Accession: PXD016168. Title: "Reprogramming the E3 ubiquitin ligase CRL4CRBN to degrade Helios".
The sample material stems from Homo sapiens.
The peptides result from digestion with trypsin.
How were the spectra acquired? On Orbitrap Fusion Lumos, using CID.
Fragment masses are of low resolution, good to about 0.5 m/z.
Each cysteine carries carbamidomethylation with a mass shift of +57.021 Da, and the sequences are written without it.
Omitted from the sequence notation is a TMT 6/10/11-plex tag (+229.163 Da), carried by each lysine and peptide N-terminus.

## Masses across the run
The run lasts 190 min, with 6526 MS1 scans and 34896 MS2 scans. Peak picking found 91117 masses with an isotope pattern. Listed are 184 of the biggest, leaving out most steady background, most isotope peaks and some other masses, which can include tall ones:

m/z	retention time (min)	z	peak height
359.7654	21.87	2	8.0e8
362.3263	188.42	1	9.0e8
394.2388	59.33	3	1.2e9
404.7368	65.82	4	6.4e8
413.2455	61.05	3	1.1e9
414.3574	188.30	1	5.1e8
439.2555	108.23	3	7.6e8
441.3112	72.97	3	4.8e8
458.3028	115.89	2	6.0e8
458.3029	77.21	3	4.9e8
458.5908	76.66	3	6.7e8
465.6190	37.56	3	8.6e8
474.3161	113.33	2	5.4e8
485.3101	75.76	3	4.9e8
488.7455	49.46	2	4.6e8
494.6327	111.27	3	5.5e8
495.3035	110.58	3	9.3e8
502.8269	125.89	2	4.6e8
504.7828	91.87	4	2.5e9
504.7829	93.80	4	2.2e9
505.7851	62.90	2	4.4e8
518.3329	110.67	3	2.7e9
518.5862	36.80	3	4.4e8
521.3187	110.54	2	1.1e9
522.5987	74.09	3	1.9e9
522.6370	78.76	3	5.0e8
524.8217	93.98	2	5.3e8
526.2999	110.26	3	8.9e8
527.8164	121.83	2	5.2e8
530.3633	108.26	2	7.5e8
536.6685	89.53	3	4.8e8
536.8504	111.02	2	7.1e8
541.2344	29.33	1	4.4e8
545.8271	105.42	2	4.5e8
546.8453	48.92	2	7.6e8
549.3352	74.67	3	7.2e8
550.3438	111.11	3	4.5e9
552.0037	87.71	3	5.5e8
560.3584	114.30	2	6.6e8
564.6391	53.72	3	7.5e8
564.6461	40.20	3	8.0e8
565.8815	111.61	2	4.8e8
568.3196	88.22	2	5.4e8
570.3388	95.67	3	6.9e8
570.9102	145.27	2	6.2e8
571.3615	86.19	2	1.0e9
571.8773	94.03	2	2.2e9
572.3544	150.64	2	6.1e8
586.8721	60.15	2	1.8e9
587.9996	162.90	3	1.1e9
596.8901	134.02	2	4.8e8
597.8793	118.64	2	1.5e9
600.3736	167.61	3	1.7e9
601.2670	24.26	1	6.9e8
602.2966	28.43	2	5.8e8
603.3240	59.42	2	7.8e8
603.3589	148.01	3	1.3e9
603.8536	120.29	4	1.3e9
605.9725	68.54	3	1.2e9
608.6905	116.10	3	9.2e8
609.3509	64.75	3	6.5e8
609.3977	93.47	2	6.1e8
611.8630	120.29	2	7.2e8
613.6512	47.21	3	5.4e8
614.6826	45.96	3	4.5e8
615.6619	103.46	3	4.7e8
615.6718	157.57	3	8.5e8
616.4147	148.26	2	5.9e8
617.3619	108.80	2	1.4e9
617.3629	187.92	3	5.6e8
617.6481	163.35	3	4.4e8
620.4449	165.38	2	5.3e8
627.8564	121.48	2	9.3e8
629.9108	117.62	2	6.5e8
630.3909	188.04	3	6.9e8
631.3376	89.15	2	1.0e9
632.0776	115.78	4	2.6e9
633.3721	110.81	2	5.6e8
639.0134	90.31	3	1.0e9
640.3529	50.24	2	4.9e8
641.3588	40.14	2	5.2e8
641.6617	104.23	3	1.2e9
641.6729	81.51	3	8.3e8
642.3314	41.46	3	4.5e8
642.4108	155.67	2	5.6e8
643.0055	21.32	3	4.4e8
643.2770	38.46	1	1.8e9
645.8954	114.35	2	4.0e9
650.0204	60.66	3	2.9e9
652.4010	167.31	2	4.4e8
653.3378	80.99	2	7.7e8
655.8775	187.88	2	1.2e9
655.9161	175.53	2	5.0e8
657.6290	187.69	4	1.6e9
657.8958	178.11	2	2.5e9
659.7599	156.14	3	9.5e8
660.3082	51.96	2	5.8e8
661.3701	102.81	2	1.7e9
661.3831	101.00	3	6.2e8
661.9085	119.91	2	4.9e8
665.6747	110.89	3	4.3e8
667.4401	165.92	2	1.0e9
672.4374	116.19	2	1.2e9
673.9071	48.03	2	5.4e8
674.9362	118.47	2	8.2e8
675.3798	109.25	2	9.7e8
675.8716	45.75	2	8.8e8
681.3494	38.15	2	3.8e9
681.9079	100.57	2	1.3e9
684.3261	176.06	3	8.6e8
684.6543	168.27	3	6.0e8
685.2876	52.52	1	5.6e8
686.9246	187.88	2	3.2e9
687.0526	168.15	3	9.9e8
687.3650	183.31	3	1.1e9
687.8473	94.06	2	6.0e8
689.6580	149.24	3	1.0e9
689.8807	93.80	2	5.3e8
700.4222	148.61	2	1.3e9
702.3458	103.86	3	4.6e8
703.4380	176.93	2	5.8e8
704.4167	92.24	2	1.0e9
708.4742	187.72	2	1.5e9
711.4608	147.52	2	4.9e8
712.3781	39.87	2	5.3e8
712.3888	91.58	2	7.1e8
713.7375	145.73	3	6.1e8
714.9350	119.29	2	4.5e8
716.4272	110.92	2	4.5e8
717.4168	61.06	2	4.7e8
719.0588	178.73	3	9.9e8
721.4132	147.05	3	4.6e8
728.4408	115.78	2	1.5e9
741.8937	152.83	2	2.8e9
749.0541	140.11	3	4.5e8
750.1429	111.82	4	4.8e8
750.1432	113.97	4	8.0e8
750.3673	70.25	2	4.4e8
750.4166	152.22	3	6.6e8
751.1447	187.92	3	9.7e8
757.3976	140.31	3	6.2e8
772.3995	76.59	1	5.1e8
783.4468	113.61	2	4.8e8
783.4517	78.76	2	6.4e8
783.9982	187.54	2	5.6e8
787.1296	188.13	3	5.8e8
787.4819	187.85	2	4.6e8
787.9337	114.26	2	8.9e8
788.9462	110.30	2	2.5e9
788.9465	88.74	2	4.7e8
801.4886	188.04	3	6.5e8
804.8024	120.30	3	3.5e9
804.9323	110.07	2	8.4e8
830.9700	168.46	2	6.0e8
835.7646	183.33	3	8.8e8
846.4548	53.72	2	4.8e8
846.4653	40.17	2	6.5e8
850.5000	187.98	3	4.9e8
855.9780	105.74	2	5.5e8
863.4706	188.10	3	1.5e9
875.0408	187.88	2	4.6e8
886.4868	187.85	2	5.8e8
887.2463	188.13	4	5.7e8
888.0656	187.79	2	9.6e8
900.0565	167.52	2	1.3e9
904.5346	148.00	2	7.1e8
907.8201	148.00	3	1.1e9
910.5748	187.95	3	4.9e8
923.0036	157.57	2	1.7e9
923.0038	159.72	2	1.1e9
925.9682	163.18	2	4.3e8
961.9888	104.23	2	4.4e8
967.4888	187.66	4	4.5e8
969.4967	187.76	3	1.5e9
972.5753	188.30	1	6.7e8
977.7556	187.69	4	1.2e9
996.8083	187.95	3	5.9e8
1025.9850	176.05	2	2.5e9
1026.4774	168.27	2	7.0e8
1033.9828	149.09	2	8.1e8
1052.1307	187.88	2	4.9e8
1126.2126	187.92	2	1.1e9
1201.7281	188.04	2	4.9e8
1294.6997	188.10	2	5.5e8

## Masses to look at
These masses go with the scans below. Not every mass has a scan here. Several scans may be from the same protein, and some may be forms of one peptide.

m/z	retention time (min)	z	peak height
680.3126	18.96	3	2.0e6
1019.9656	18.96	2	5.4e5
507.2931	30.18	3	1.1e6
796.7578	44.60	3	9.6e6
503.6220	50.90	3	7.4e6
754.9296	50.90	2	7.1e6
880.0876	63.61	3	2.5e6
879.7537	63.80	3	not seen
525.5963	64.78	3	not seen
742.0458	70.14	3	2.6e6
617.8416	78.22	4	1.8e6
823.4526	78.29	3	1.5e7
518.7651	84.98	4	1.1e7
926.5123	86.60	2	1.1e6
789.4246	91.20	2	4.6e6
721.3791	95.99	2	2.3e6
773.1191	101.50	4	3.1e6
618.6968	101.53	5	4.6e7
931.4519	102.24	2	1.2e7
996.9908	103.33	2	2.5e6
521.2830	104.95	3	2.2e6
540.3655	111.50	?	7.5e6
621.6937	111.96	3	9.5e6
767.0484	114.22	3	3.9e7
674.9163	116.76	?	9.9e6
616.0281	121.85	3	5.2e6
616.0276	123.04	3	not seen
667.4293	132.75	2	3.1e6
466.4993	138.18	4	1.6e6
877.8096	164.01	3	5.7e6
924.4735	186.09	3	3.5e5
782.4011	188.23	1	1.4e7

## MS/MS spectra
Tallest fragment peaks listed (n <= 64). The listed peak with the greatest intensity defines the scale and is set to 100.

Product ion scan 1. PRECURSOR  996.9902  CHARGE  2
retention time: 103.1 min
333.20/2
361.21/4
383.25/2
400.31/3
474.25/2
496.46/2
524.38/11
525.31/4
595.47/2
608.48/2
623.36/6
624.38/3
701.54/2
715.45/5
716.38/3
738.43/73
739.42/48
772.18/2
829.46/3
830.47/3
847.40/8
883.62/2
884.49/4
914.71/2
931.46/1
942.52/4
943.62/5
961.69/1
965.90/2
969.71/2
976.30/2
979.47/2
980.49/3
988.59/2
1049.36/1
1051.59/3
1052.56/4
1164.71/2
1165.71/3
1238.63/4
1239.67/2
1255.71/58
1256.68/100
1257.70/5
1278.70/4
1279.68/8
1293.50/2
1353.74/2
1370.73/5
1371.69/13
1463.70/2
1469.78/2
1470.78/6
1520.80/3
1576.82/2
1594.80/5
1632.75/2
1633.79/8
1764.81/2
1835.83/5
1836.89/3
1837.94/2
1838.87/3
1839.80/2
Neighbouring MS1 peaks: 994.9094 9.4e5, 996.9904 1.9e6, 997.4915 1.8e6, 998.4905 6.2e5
Peptide candidates:
- MYVDPSEINPSMPQR: almost certain
Protein: 1-phosphatidylinositol 4,5-bisphosphate phosphodiesterase gamma-2 (PLCG2, P16885)
Assignments:
738.43: b4
1255.71: y11
524.38: b2
623.36: b3
1370.73: y12
715.45: y6
361.21: b1
1238.63: y11-17
1278.70: b9
525.31: b2 isotope
942.52: y8
624.38: b3 isotope
829.46: y7
1051.59: b7
400.31: y3
1164.71: b8
1576.82: b12-17
1239.67: y11-17 isotope

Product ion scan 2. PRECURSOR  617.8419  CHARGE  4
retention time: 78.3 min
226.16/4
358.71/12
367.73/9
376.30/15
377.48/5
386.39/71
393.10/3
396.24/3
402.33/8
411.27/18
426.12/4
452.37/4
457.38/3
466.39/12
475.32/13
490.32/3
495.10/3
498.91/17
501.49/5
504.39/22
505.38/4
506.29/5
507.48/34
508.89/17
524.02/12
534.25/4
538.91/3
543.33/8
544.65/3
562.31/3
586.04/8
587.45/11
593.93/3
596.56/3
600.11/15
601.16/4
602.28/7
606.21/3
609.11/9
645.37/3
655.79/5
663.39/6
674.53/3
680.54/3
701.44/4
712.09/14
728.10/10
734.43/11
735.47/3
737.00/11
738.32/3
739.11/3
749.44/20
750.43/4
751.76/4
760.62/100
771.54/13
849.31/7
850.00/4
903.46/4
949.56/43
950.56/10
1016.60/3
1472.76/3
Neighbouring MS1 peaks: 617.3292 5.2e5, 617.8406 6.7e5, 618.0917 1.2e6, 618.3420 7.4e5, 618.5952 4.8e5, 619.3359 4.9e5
Peptide candidates:
- SSSATASQPPESLPQPGLQK: almost certain
Protein: Protein PRRC2B (PRRC2B, Q5JSZ5)
Assignments:
760.62: y12(2+)
386.39: y5(2+)
949.56: b8
504.39: y2
411.27: b7(2+)
498.91: y7(2+)
376.30: y1
712.09: y11(2+)
475.32: b8(2+)
771.54: y5
524.02: b9(2+)
734.43: b6
737.00: b13(2+)
728.10: b13-18(2+)
950.56: b8 isotope
367.73: b6(2+)
377.48: y1 isotope
505.38: y2 isotope
903.46: y15(2+)
680.54: b12(2+)
562.31: b4
674.53: y4
645.37: b5-18
735.47: b6 isotope
1472.76: b13

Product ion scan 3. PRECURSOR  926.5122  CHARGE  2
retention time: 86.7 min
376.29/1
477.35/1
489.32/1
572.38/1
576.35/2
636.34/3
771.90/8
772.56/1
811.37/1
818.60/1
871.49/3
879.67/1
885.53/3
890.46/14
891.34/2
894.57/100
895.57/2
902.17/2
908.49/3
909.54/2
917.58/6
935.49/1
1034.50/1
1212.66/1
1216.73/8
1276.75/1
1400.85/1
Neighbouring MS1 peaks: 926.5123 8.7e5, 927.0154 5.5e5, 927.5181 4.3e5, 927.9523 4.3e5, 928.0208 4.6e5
Peptide candidates:
- SATM[Oxidation]PSDVLEVTK: highly likely
Protein: Eukaryotic initiation factor 4A-I (EIF4A1, P60842)
Assignments:
1216.73: y9
636.34: b4
576.35: y3
489.32: b3
1276.75: b10
477.35: y2
935.49: b7
818.60: y5
376.29: y1
1034.50: b8

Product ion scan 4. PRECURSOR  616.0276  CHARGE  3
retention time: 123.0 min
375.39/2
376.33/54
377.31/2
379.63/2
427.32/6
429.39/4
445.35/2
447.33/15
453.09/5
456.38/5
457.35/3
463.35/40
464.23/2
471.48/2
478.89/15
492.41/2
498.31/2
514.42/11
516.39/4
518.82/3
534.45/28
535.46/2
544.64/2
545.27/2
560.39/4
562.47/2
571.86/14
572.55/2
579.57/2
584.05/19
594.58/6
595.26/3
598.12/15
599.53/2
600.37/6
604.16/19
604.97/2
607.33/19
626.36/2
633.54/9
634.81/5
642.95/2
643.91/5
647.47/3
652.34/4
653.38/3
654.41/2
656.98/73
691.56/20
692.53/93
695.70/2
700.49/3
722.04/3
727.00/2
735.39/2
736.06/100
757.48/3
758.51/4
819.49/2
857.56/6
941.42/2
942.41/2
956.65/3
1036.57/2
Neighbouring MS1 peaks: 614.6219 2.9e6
Peptide candidates:
- TLENAVVADAVASK: almost certain
Protein: Diacylglycerol kinase eta (DGKH, Q86XP1)
Assignments:
736.06: b13(2+)
692.53: b12(2+)
656.98: b11(2+)
376.33: y1
463.35: y2
534.45: y3
607.33: b10(2+)
478.89: b7(2+)
514.42: b8(2+)
633.54: y4
857.56: b6
516.39: y3-18
956.65: b7
464.23: y2 isotope
535.46: y3 isotope
377.31: y1 isotope

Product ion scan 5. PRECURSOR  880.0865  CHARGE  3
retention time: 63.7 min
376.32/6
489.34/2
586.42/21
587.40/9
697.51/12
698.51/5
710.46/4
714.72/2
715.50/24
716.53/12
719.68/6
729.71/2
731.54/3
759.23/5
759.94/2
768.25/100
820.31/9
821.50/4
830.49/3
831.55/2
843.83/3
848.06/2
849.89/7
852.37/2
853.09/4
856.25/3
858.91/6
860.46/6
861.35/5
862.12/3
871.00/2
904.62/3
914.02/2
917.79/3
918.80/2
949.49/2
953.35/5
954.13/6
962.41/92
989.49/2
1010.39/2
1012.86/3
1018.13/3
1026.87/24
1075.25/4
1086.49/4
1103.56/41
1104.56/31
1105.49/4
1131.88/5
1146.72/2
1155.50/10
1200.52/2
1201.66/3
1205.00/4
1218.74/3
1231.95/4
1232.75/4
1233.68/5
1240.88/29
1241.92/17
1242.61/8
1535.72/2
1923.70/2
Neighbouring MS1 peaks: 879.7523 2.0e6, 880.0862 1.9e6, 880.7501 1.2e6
Peptide candidates:
- VCNQEQ[Deamidated]DCRDWSDEPLK: more likely than not
- VCN[Deamidated]QEQDCRDWSDEPLK: less likely
Protein: Very low-density lipoprotein receptor (VLDLR, P98155)
Assignments, taking the likeliest candidate:
768.25: y10(2+) or b10(2+)
962.41: b13(2+)
1103.56: y7
715.50: y4
1026.87: b14(2+)
586.42: y3
697.51: y4-18
716.53: y4 isotope
1155.50: y16(2+)
587.40: y3 isotope
860.46: b5
376.32: y1
1086.49: b7-18
830.49: y5
731.54: b4
1018.13: b14-18(2+)
1218.74: y8
1201.66: y8-17
1146.72: y16-18(2+)
852.37: b11-18(2+)
989.49: b6
1535.72: b10

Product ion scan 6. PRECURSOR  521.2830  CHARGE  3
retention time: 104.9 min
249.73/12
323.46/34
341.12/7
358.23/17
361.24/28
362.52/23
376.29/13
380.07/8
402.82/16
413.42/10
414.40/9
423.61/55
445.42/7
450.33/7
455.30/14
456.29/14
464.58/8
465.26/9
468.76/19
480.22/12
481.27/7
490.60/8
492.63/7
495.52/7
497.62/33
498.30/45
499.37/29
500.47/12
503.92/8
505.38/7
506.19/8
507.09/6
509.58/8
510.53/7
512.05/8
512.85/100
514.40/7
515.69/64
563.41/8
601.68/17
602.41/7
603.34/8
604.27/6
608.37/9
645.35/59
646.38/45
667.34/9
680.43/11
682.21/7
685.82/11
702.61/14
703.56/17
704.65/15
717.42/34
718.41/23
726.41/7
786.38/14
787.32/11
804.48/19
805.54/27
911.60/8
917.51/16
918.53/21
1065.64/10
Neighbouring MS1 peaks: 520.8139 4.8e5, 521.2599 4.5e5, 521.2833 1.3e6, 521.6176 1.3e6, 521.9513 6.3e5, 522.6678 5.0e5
Peptide candidates:
- QPFDSIFHSVR: almost certain
Protein: E3 ubiquitin-protein ligase Topors (TOPORS, Q9NS56)
Assignments:
515.69: p-18(3+)
645.35: y5
423.61: y7(2+)
498.30: y4
323.46: y5(2+)
717.42: b4
361.24: y3
804.48: b5
358.23: b1
402.82: b5(2+)
917.51: b6
786.38: b5-18
455.30: b2
249.73: y4(2+)
450.33: b6-18(2+)
602.41: b3

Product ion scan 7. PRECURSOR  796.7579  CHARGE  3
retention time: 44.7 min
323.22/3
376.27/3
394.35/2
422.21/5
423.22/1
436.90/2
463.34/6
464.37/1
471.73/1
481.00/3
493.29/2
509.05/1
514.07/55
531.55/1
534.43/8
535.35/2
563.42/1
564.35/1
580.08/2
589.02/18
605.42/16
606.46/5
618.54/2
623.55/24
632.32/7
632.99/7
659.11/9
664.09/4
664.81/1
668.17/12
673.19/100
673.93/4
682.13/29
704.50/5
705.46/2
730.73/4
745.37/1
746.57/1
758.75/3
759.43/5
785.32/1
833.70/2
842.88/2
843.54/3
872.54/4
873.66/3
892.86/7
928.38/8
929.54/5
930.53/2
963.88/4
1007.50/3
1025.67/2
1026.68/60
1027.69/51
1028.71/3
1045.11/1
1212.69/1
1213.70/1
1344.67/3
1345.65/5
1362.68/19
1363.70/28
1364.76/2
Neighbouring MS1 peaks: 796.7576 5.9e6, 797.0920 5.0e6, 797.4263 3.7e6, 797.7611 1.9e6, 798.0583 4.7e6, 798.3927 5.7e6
Peptide candidates:
- ASYGHSQTDSVPGPAVAASK: almost certain
Protein: Diacylglycerol kinase eta (DGKH, Q86XP1)
Assignments:
1026.68: y9
514.07: y9(2+)
682.13: b11(2+)
623.55: b10-18(2+)
1362.68: b11
589.02: b9(2+)
605.42: y4
668.17: y18(3+)
534.43: y3
632.32: b10(2+)
463.34: y2
606.46: y4 isotope
704.50: y5
1345.65: b11-17
872.54: y7
481.00: b7(2+)
376.27: y1
1344.67: b11-18
535.35: y3 isotope
436.90: y7(2+)
705.46: y5 isotope
745.37: b5
464.37: y2 isotope

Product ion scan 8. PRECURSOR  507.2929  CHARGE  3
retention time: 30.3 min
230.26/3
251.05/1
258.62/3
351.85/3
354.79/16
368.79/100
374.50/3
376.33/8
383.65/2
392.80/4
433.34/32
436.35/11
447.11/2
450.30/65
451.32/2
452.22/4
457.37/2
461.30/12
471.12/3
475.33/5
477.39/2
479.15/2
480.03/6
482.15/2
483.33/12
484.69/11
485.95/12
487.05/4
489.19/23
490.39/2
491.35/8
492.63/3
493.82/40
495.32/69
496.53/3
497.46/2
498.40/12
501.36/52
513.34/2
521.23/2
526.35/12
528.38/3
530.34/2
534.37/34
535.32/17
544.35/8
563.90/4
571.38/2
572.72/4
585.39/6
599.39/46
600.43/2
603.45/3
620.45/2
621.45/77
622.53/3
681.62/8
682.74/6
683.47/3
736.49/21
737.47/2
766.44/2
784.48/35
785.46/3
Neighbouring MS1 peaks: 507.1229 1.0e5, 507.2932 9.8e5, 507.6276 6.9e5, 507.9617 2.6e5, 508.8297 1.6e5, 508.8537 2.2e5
Peptide candidates:
- LNAAHYSTGK: almost certain
Protein: RING-type E3 ubiquitin-protein ligase PPIL2 (PPIL2, Q13356)
Assignments:
368.79: b5(2+)
621.45: y4
450.30: b6(2+)
501.36: p-18(3+)
599.39: b4
493.82: b7(2+)
784.48: y5
534.37: y3
433.34: y2
736.49: b5
461.30: y6(2+)
376.33: y1
544.35: b8(2+)
392.80: y5(2+)
528.38: b3
603.45: y4-18
785.46: y5 isotope
622.53: y4 isotope
766.44: y5-18
600.43: b4 isotope
737.47: b5 isotope
457.37: b2

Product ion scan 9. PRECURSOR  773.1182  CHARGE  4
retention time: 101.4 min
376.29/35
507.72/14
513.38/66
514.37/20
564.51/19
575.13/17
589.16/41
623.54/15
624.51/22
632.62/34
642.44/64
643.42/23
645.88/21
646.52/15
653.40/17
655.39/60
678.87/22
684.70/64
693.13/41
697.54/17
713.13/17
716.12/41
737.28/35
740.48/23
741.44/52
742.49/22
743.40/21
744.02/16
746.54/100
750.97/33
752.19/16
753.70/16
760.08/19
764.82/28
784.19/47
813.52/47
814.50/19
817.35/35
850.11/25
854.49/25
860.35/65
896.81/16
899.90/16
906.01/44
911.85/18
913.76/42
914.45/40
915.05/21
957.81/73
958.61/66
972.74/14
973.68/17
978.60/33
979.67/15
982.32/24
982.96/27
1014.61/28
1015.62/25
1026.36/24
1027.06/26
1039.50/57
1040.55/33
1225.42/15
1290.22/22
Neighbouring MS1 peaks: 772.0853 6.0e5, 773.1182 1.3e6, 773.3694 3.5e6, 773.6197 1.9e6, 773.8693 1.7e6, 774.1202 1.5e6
Peptide candidates:
- EFFCPEHSECICHICLVEHK: almost certain
Protein: E3 ubiquitin/ISG15 ligase TRIM25 (TRIM25, Q14258)
Assignments:
957.81: y13(2+)
513.38: y2
684.70: y14(3+)
642.44: y3
1039.50: b6
741.44: y4
813.52: b4 or y17(3+)
914.45: y12(2+)
376.29: y1
1040.55: b6 isotope
1014.61: y6
854.49: y5
1026.36: y14(2+)
643.42: y3 isotope
742.49: y4 isotope
514.37: y2 isotope
564.51: y7(2+)
713.13: y9(2+)
653.40: b3

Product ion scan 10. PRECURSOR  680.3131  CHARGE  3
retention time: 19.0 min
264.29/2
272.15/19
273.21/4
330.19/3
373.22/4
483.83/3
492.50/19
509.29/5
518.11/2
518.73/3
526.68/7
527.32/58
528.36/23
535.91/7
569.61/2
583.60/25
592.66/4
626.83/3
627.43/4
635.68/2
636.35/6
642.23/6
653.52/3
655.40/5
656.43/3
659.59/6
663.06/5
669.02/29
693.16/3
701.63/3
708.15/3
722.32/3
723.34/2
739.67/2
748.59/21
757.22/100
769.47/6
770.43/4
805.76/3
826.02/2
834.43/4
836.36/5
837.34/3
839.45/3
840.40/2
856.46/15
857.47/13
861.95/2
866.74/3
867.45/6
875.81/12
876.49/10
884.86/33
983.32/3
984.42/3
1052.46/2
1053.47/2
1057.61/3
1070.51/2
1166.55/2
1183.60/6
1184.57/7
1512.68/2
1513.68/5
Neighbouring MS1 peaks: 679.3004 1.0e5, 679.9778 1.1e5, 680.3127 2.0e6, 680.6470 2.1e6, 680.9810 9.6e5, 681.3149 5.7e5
Peptide candidates:
- NS[Phospho]PNNM[Oxidation]SLSNQPGTPR: highly likely
Protein: Single-stranded DNA-binding protein 2 (SSBP2, P81877)
Assignments:
757.22: b11(2+)
527.32: y5
884.86: b14(2+)
583.60: b8-18(2+)
528.36: y5 isotope
492.50: b6(2+)
272.15: y2
856.46: y8
875.81: b14-18(2+) or b14-17(2+)
769.47: y7
1183.60: b8
659.59: y12(2+)
655.40: y6
509.29: y5-18
836.36: b5
770.43: y7 isotope
373.22: y3
722.32: b4
626.83: b9-18(2+)
983.32: b6
837.34: b5 isotope
1166.55: b8-17
1070.51: b7
1053.47: b7-17
264.29: y5(2+)
1512.68: b11
1052.46: b7-18

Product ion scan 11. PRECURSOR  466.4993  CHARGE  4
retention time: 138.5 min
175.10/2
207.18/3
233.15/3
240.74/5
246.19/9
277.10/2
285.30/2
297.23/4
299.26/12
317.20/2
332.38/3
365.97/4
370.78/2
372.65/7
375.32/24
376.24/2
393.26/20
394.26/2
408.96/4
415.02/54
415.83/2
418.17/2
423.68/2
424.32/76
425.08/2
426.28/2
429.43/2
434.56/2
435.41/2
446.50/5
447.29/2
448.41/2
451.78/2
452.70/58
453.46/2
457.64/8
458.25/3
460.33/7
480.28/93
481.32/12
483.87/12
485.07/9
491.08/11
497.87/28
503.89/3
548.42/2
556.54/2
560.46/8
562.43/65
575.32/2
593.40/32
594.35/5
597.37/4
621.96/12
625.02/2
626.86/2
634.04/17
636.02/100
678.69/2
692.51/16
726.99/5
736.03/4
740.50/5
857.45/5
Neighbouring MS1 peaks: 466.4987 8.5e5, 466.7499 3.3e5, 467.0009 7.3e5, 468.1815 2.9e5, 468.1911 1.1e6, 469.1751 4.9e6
Peptide candidates:
- TEHFIHEFISFAR: almost certain
Protein: E3 ubiquitin-protein ligase Topors (TOPORS, Q9NS56)
Assignments:
636.02: b8(2+)
480.28: y4
424.32: b8(3+)
562.43: b7(2+)
593.40: y5
497.87: b6(2+)
375.32: y3-18 or b7(3+)
393.26: y3
634.04: y10(2+)
692.51: b9(2+)
481.32: y4 isotope
299.26: b3(2+)
491.08: b10(3+)
246.19: y2
560.46: y9(2+)
460.33: b2
726.99: b10-18(2+)
740.50: y6
594.35: y5 isotope
240.74: y4(2+)
857.45: b5
736.03: b10(2+)
297.23: y5(2+)
597.37: b3
503.89: y8(2+)
625.02: y10-18(2+)
575.32: y5-18
394.26: y3 isotope

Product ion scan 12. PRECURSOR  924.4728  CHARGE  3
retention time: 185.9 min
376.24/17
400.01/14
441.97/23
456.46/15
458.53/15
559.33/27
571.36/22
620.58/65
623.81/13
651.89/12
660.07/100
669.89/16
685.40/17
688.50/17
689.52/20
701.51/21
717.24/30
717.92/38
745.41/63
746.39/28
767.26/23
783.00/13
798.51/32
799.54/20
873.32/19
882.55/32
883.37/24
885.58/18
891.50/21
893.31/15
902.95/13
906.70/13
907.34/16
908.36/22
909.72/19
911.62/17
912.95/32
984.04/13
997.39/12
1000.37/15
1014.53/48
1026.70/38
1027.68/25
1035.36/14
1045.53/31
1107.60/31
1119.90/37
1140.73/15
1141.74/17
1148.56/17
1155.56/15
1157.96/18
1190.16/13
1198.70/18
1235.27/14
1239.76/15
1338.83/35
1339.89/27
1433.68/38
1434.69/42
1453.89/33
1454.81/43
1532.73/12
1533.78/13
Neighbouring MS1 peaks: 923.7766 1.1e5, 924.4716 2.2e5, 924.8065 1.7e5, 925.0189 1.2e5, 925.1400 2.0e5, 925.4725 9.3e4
Peptide candidates:
- LDINLLDNVVN[Deamidated]CLYHGEGAQQR: almost certain
Protein: Exportin-1 (XPO1, O14980)
Assignments:
660.07: y11(2+)
620.58: b9(2+)
745.41: y7
1026.70: b7
1433.68: y12
1338.83: b10
1453.89: b11
798.51: b5
882.55: y8
1045.53: y9
717.24: y12(2+)
746.39: y7 isotope
1339.89: b10 isotope
559.33: y5
1027.68: b7 isotope
441.97: y8(2+)
767.26: y13(2+)
571.36: b3
799.54: b5 isotope
873.32: y15(2+)
1157.96: y20(2+)
911.62: b6
1148.56: y20-18(2+)
685.40: b4
688.50: y6
456.46: b6(2+)
1239.76: b9
1140.73: b8
1235.27: b20(2+)
1533.78: y13 isotope
1532.73: y13

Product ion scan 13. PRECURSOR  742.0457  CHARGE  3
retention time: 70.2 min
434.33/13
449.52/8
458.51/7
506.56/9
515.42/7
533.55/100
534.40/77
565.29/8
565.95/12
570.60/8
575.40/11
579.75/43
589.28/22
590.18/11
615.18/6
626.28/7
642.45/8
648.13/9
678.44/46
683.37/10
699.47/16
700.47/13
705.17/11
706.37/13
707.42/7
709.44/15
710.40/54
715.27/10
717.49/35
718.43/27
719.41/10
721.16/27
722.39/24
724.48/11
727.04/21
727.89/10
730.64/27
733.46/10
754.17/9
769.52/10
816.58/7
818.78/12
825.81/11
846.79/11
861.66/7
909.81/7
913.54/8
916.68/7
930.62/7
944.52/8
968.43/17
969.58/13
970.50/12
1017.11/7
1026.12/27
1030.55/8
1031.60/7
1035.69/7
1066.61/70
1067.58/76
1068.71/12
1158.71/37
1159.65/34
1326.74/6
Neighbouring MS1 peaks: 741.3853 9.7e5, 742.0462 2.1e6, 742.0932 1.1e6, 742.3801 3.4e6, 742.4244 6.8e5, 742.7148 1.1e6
Peptide candidates:
- GFVPSPTS[Formyl]QPGGHESLVDR: more likely than not
- GFVPSPT[Formyl]SQPGGHESLVDR: less likely
These differ only in where the modification sits.
Protein: Valine--tRNA ligase (VARS1, P26640)
Assignments, taking the likeliest candidate:
533.55: y10(2+) or b3
1066.61: y10
579.75: b9(2+)
1158.71: b9
717.49: b5
1159.65: b9 isotope
718.43: y6
699.47: b5-18
434.33: b2
818.78: b14(2+)
846.79: y16(2+)
719.41: y6 isotope
754.17: b13(2+)
648.13: b11-18(2+)
1030.55: b8
458.51: b7(2+)
515.42: b3-18

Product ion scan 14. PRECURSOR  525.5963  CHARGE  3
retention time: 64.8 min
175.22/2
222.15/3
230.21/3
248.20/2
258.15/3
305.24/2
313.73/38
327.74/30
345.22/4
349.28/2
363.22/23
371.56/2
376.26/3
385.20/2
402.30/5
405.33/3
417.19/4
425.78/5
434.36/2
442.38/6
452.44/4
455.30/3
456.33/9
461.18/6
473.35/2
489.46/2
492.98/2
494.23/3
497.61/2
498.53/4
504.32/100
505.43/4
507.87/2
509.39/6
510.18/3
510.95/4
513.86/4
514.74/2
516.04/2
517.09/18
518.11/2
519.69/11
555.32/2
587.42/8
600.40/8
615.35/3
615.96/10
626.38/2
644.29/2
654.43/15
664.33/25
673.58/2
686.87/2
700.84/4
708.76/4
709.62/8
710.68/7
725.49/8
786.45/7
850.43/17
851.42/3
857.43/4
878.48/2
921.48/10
Peptide candidates:
- TWHAWM[Oxidation]DNIR: almost certain
Protein: Valine--tRNA ligase (VARS1, P26640)
Assignments:
327.74: b3(2+)
664.33: y5
363.22: b4(2+)
850.43: y6
654.43: b3
519.69: p-18(3+)
921.48: y7
456.33: b5(2+)
725.49: b4
587.42: b7(2+)
402.30: y3
425.78: y6(2+)
700.84: b9(2+)
851.42: y6 isotope
644.29: b8(2+)

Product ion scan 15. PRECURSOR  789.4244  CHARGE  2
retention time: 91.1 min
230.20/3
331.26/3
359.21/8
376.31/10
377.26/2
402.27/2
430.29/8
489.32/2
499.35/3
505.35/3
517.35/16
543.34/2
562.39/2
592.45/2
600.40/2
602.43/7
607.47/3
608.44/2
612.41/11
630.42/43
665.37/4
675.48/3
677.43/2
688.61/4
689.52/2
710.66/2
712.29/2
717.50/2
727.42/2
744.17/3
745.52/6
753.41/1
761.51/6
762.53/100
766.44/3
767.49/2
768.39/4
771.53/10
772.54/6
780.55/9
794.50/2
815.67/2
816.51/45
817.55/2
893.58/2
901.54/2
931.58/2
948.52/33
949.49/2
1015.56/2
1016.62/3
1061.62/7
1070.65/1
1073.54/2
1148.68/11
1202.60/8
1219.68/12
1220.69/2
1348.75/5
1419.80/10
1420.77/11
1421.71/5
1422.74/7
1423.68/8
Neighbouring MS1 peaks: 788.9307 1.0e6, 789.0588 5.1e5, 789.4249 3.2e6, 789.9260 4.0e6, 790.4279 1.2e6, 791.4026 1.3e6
Peptide candidates:
- EASLWPCEK: almost certain
Protein: Zinc finger and BTB domain-containing protein 21 (ZBTB21, Q9ULJ3)
Assignments:
762.53: y4
816.51: b5
630.42: b4
948.52: y5
517.35: b3
1219.68: y8
612.41: b4-18
1148.68: y7
376.31: y1
780.55: p-18(2+)
1202.60: b8
430.29: b2
602.43: a4
1061.62: y6
745.52: y4-17
665.37: y3
505.35: y2
331.26: a1
499.35: b3-18
489.32: a3
377.26: y1 isotope
402.27: a2
1073.54: b7
1220.69: y8 isotope
817.55: b5 isotope
949.49: y5 isotope

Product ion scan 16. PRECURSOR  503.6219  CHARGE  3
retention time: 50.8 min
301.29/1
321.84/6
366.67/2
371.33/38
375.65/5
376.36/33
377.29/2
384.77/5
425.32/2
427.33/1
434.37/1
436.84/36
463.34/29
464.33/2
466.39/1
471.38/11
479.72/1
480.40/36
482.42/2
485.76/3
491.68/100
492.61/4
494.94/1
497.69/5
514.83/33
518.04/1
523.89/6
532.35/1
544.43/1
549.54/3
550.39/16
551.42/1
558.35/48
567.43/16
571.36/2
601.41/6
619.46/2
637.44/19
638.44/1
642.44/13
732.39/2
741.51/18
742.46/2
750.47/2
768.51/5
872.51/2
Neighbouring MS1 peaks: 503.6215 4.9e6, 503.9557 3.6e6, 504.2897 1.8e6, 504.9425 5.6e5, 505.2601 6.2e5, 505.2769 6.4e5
Peptide candidates:
- GAAAAAVMSSSK: almost certain
Protein: Histone deacetylase complex subunit SAP130 (SAP130, Q9H0E3)
Assignments:
558.35: b11-18(2+)
371.33: b7(2+)
436.84: b8(2+)
480.40: b9(2+)
376.36: y1
514.83: b10-18(2+)
463.34: y2
637.44: y4
741.51: b7
550.39: y3
567.43: b11(2+) or y10-18(2+)
642.44: b6
471.38: b9-18(2+)
523.89: b10(2+)
321.84: b6(2+)
384.77: y5(2+)
497.69: p-18(3+)
768.51: y5
750.47: y5-18
377.29: y1 isotope
742.46: b7 isotope
464.33: y2 isotope
872.51: b8
638.44: y4 isotope
551.42: y3 isotope

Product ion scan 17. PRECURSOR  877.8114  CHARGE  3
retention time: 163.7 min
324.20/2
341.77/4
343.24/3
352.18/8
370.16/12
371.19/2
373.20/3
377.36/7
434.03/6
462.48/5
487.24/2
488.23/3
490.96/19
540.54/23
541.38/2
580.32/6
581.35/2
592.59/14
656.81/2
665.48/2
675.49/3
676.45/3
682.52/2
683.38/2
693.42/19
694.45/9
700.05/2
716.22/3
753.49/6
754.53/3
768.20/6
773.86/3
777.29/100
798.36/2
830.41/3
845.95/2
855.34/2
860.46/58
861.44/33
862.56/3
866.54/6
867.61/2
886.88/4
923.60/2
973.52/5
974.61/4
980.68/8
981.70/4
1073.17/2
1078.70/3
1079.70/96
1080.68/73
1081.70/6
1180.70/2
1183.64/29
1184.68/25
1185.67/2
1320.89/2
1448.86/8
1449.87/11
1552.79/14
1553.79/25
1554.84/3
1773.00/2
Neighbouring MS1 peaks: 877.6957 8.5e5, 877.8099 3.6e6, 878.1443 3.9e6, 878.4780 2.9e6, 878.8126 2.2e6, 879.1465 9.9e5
Peptide candidates:
- IPNQALGGVPGSQPLLPSGMDPTR: almost certain
Protein: Single-stranded DNA-binding protein 2 (SSBP2, P81877)
Assignments:
777.29: y15(2+)
1079.70: b9
1080.68: b9 isotope
860.46: y8
861.44: y8 isotope
1183.64: y11
1184.68: y11 isotope
540.54: b9(2+)
490.96: b8(2+)
1552.79: y15
592.59: y11(2+)
980.68: b8
1448.86: b13
753.49: b5
866.54: b6
973.52: y9
341.77: b4(2+)
981.70: b8 isotope
373.20: y3
488.23: y4
343.24: b1
754.53: b5 isotope
665.48: b4-17
923.60: b7
682.52: b4
1320.89: b12
867.61: b6 isotope

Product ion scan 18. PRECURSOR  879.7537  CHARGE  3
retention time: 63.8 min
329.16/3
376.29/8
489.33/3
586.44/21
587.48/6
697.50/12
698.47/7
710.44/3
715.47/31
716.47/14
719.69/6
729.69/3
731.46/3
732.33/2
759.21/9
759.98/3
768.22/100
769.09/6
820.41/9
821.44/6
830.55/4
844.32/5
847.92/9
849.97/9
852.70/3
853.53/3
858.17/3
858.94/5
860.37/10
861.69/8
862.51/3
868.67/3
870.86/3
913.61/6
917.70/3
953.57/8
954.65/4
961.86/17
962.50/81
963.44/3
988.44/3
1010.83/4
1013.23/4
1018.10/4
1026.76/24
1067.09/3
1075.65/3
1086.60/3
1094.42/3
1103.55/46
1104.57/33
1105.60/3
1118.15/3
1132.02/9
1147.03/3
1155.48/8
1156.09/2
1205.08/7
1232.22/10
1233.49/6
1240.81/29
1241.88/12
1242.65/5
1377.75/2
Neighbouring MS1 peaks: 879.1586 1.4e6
Peptide candidates:
- VCNQEQDCRDWSDEPLK: almost certain
Protein: Very low-density lipoprotein receptor (VLDLR, P98155)
Assignments:
768.22: y10(2+) or b10(2+)
1103.55: b7 or y7
715.47: y4
1026.76: b14(2+)
586.44: y3
961.86: b13(2+)
716.47: y4 isotope
697.50: y4-18
860.37: b5
376.29: y1
587.48: y3 isotope
830.55: y5
710.44: b9(2+)
988.44: b6
731.46: b4
329.16: b1

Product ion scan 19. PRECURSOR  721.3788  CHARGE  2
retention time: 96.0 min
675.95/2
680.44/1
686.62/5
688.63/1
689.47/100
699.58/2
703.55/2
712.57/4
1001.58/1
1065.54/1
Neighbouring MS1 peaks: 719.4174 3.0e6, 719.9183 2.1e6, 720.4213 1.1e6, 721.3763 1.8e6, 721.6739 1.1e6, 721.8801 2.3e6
Peptide candidates:
- FGM[Oxidation]AAALAGTMR: less likely
- FGMAAALAGTM[Oxidation]R: less likely
These differ only in where the modification sits.
Protein: Very long-chain specific acyl-CoA dehydrogenase, mitochondrial (ACADVL, P49748), if the peptide is right
Assignments, taking the likeliest candidate:
712.57: p-18(2+)

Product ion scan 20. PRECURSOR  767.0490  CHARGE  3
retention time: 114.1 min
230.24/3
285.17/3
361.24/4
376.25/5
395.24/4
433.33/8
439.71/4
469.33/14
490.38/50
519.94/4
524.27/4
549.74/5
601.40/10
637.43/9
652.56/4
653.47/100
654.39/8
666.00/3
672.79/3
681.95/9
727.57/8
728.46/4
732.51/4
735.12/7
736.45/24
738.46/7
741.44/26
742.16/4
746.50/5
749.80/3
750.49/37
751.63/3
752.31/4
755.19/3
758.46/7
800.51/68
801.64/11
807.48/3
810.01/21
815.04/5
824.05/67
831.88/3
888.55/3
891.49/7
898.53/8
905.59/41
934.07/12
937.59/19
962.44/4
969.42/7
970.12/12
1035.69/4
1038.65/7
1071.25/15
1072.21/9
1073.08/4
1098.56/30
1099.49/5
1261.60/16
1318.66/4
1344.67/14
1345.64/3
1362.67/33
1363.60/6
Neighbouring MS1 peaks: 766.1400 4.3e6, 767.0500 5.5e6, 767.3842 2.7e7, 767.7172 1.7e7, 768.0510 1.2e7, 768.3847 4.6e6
Peptide candidates:
- MYITCAEYTHFYGGK: almost certain
Protein: RING-type E3 ubiquitin-protein ligase PPIL2 (PPIL2, Q13356)
Assignments:
653.47: y4
800.51: y5
824.05: b11(2+)
490.38: y3
905.59: b12(2+)
750.49: b10(2+)
1362.67: b9
1098.56: b7
741.44: b10-18(2+)
937.59: y6
1261.60: b8
1344.67: b9-18
469.33: y6(2+)
934.07: b13(2+)
970.12: y14(2+)
801.64: y5 isotope
601.40: y8(2+)
681.95: b9(2+)
637.43: b3
433.33: y2
654.39: y4 isotope
898.53: b5
969.42: b6
1038.65: y7
738.46: b4
1363.60: b9 isotope
815.04: b11-18(2+)
376.25: y1
1099.49: b7 isotope
524.27: b2
519.94: y7(2+)
361.24: b1
962.44: b14(2+)
888.55: y13(2+)
831.88: y12(2+)
1345.64: b9-18 isotope
666.00: y9(2+)

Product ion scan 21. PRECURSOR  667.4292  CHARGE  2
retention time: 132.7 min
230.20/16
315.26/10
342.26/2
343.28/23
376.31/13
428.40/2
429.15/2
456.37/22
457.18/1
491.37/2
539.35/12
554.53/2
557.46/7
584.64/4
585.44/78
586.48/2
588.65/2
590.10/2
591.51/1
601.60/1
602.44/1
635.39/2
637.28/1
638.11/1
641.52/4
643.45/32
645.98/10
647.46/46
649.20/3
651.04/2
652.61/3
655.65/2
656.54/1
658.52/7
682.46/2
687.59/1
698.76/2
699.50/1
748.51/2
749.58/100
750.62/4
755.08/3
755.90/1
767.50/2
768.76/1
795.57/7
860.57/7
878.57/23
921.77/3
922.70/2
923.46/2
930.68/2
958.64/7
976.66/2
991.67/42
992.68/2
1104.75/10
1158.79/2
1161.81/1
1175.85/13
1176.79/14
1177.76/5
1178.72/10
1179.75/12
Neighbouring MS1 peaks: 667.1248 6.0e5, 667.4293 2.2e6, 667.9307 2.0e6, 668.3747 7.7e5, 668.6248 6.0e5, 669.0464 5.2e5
Peptide candidates:
- ILEPLYK: almost certain
Protein: 116 kDa U5 small nuclear ribonucleoprotein component (EFTUD2, Q15029)
Assignments:
749.58: y4
585.44: b3
991.67: y6
343.28: b1
878.57: y5
456.37: b2
376.31: y1
539.35: y2
315.26: a1
860.57: y5-18
557.46: a3
958.64: b6
795.57: b5
658.52: p-18(2+)
750.62: y4 isotope
652.61: y3
992.68: y6 isotope
682.46: b4
586.48: b3 isotope
457.18: b2 isotope

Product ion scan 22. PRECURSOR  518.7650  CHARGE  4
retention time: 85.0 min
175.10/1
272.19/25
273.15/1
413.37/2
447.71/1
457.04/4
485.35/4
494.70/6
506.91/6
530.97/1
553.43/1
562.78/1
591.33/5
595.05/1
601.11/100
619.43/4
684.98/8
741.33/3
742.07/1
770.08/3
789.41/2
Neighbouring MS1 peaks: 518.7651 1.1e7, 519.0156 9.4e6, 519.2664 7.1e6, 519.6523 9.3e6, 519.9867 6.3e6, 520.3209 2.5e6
Peptide candidates:
- TFYPHHPQMLGFDPR: almost certain
Protein: Protein PRRC2B (PRRC2B, Q5JSZ5)
Assignments:
601.11: b13(3+)
272.19: y2
684.98: b9(2+)
506.91: b6(2+)
494.70: b10(3+)
591.33: y5
457.04: b9(3+)
619.43: b8(2+)
741.33: b10(2+)
770.08: b11(2+)
413.37: b8(3+)

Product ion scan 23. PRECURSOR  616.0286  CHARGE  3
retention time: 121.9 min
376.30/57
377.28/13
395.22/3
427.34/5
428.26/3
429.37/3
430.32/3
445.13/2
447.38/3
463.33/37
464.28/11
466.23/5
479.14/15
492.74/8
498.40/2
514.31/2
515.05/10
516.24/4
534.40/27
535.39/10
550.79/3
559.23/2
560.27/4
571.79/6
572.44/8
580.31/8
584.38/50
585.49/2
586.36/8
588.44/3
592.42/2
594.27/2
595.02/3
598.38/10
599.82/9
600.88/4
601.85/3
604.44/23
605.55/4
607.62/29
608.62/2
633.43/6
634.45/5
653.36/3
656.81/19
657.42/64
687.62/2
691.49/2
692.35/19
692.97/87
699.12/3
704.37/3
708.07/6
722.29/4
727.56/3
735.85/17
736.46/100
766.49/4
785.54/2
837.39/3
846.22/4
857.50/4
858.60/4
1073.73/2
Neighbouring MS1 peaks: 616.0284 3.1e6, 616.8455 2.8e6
Same precursor as scan 4. Shared peaks include scan 4's b10(2+), b11(2+), b12(2+), b13(2+), y1, y2, y3 and y4.
Peptide candidates:
- TLENAVVADAVASK: almost certain
Protein: Diacylglycerol kinase eta (DGKH, Q86XP1)
Assignments:
376.30: y1
463.33: y2
607.62: b10(2+)
534.40: y3
656.81: b11(2+)
692.35: b12(2+)
735.85: b13(2+)
479.14: b7(2+)
377.28: y1 isotope
464.28: y2 isotope
598.38: b10-18(2+)
535.39: y3 isotope
633.43: y4
857.50: b6
704.37: y5

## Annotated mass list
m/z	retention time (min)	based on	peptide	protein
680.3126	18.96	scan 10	NS[Phospho]PNNM[Oxidation]SLSNQPGTPR	SSBP2
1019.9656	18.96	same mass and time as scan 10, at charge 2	NS[Phospho]PNNM[Oxidation]SLSNQPGTPR	SSBP2
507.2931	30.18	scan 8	LNAAHYSTGK	PPIL2
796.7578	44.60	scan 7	ASYGHSQTDSVPGPAVAASK	DGKH
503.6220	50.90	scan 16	GAAAAAVMSSSK	SAP130
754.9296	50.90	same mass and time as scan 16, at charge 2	GAAAAAVMSSSK	SAP130
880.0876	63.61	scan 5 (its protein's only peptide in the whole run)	VCNQEQ[Deamidated]DCRDWSDEPLK (uncertain)	VLDLR (rests on one peptide)
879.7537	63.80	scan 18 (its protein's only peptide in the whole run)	VCNQEQDCRDWSDEPLK	VLDLR (rests on one peptide)
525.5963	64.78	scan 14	TWHAWM[Oxidation]DNIR	VARS1
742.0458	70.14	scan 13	GFVPSPTS[Formyl]QPGGHESLVDR (site uncertain)	VARS1
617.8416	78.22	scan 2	SSSATASQPPESLPQPGLQK	PRRC2B
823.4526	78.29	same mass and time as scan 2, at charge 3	SSSATASQPPESLPQPGLQK	PRRC2B
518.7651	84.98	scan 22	TFYPHHPQMLGFDPR	PRRC2B
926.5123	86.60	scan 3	SATM[Oxidation]PSDVLEVTK	EIF4A1
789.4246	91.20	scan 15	EASLWPCEK	ZBTB21
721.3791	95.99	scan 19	FGM[Oxidation]AAALAGTMR (only a guess)	ACADVL, if the peptide is right
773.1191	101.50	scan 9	EFFCPEHSECICHICLVEHK	TRIM25
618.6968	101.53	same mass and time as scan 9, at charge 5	EFFCPEHSECICHICLVEHK	TRIM25
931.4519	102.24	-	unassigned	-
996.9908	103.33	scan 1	MYVDPSEINPSMPQR	PLCG2
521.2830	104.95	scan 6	QPFDSIFHSVR	TOPORS
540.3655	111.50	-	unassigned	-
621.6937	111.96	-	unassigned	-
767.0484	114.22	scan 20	MYITCAEYTHFYGGK	PPIL2
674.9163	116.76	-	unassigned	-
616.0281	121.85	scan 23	TLENAVVADAVASK	DGKH
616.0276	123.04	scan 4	TLENAVVADAVASK	DGKH
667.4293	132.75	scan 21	ILEPLYK	EFTUD2
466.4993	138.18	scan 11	TEHFIHEFISFAR	TOPORS
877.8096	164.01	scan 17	IPNQALGGVPGSQPLLPSGMDPTR	SSBP2
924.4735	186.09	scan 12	LDINLLDNVVN[Deamidated]CLYHGEGAQQR	XPO1
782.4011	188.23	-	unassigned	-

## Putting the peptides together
- Scans 2 and 22: 2 peptides of Protein PRRC2B (PRRC2B, Q5JSZ5). These scans cover residues 98-117 and 659-673 of its 2229 residues.
- Scans 4, 7 and 23: 2 peptides of Diacylglycerol kinase eta (DGKH, Q86XP1). These scans cover residues 533-546 and 690-709 of its 1220 residues.
- Scans 6 and 11: 2 peptides of E3 ubiquitin-protein ligase Topors (TOPORS, Q9NS56). These scans cover residues 143-153 and 348-360 of its 1045 residues.
- Scans 8 and 20: 2 peptides of RING-type E3 ubiquitin-protein ligase PPIL2 (PPIL2, Q13356). These scans cover residues 11-25 and 236-245 of its 520 residues.
- Scans 10 and 17: 2 peptides of Single-stranded DNA-binding protein 2 (SSBP2, P81877). These scans cover residues 141-164 and 320-335 of its 361 residues.
- Scans 13 and 14: 2 peptides of Valine--tRNA ligase (VARS1, P26640). These scans cover residues 708-717 and 967-985 of its 1264 residues.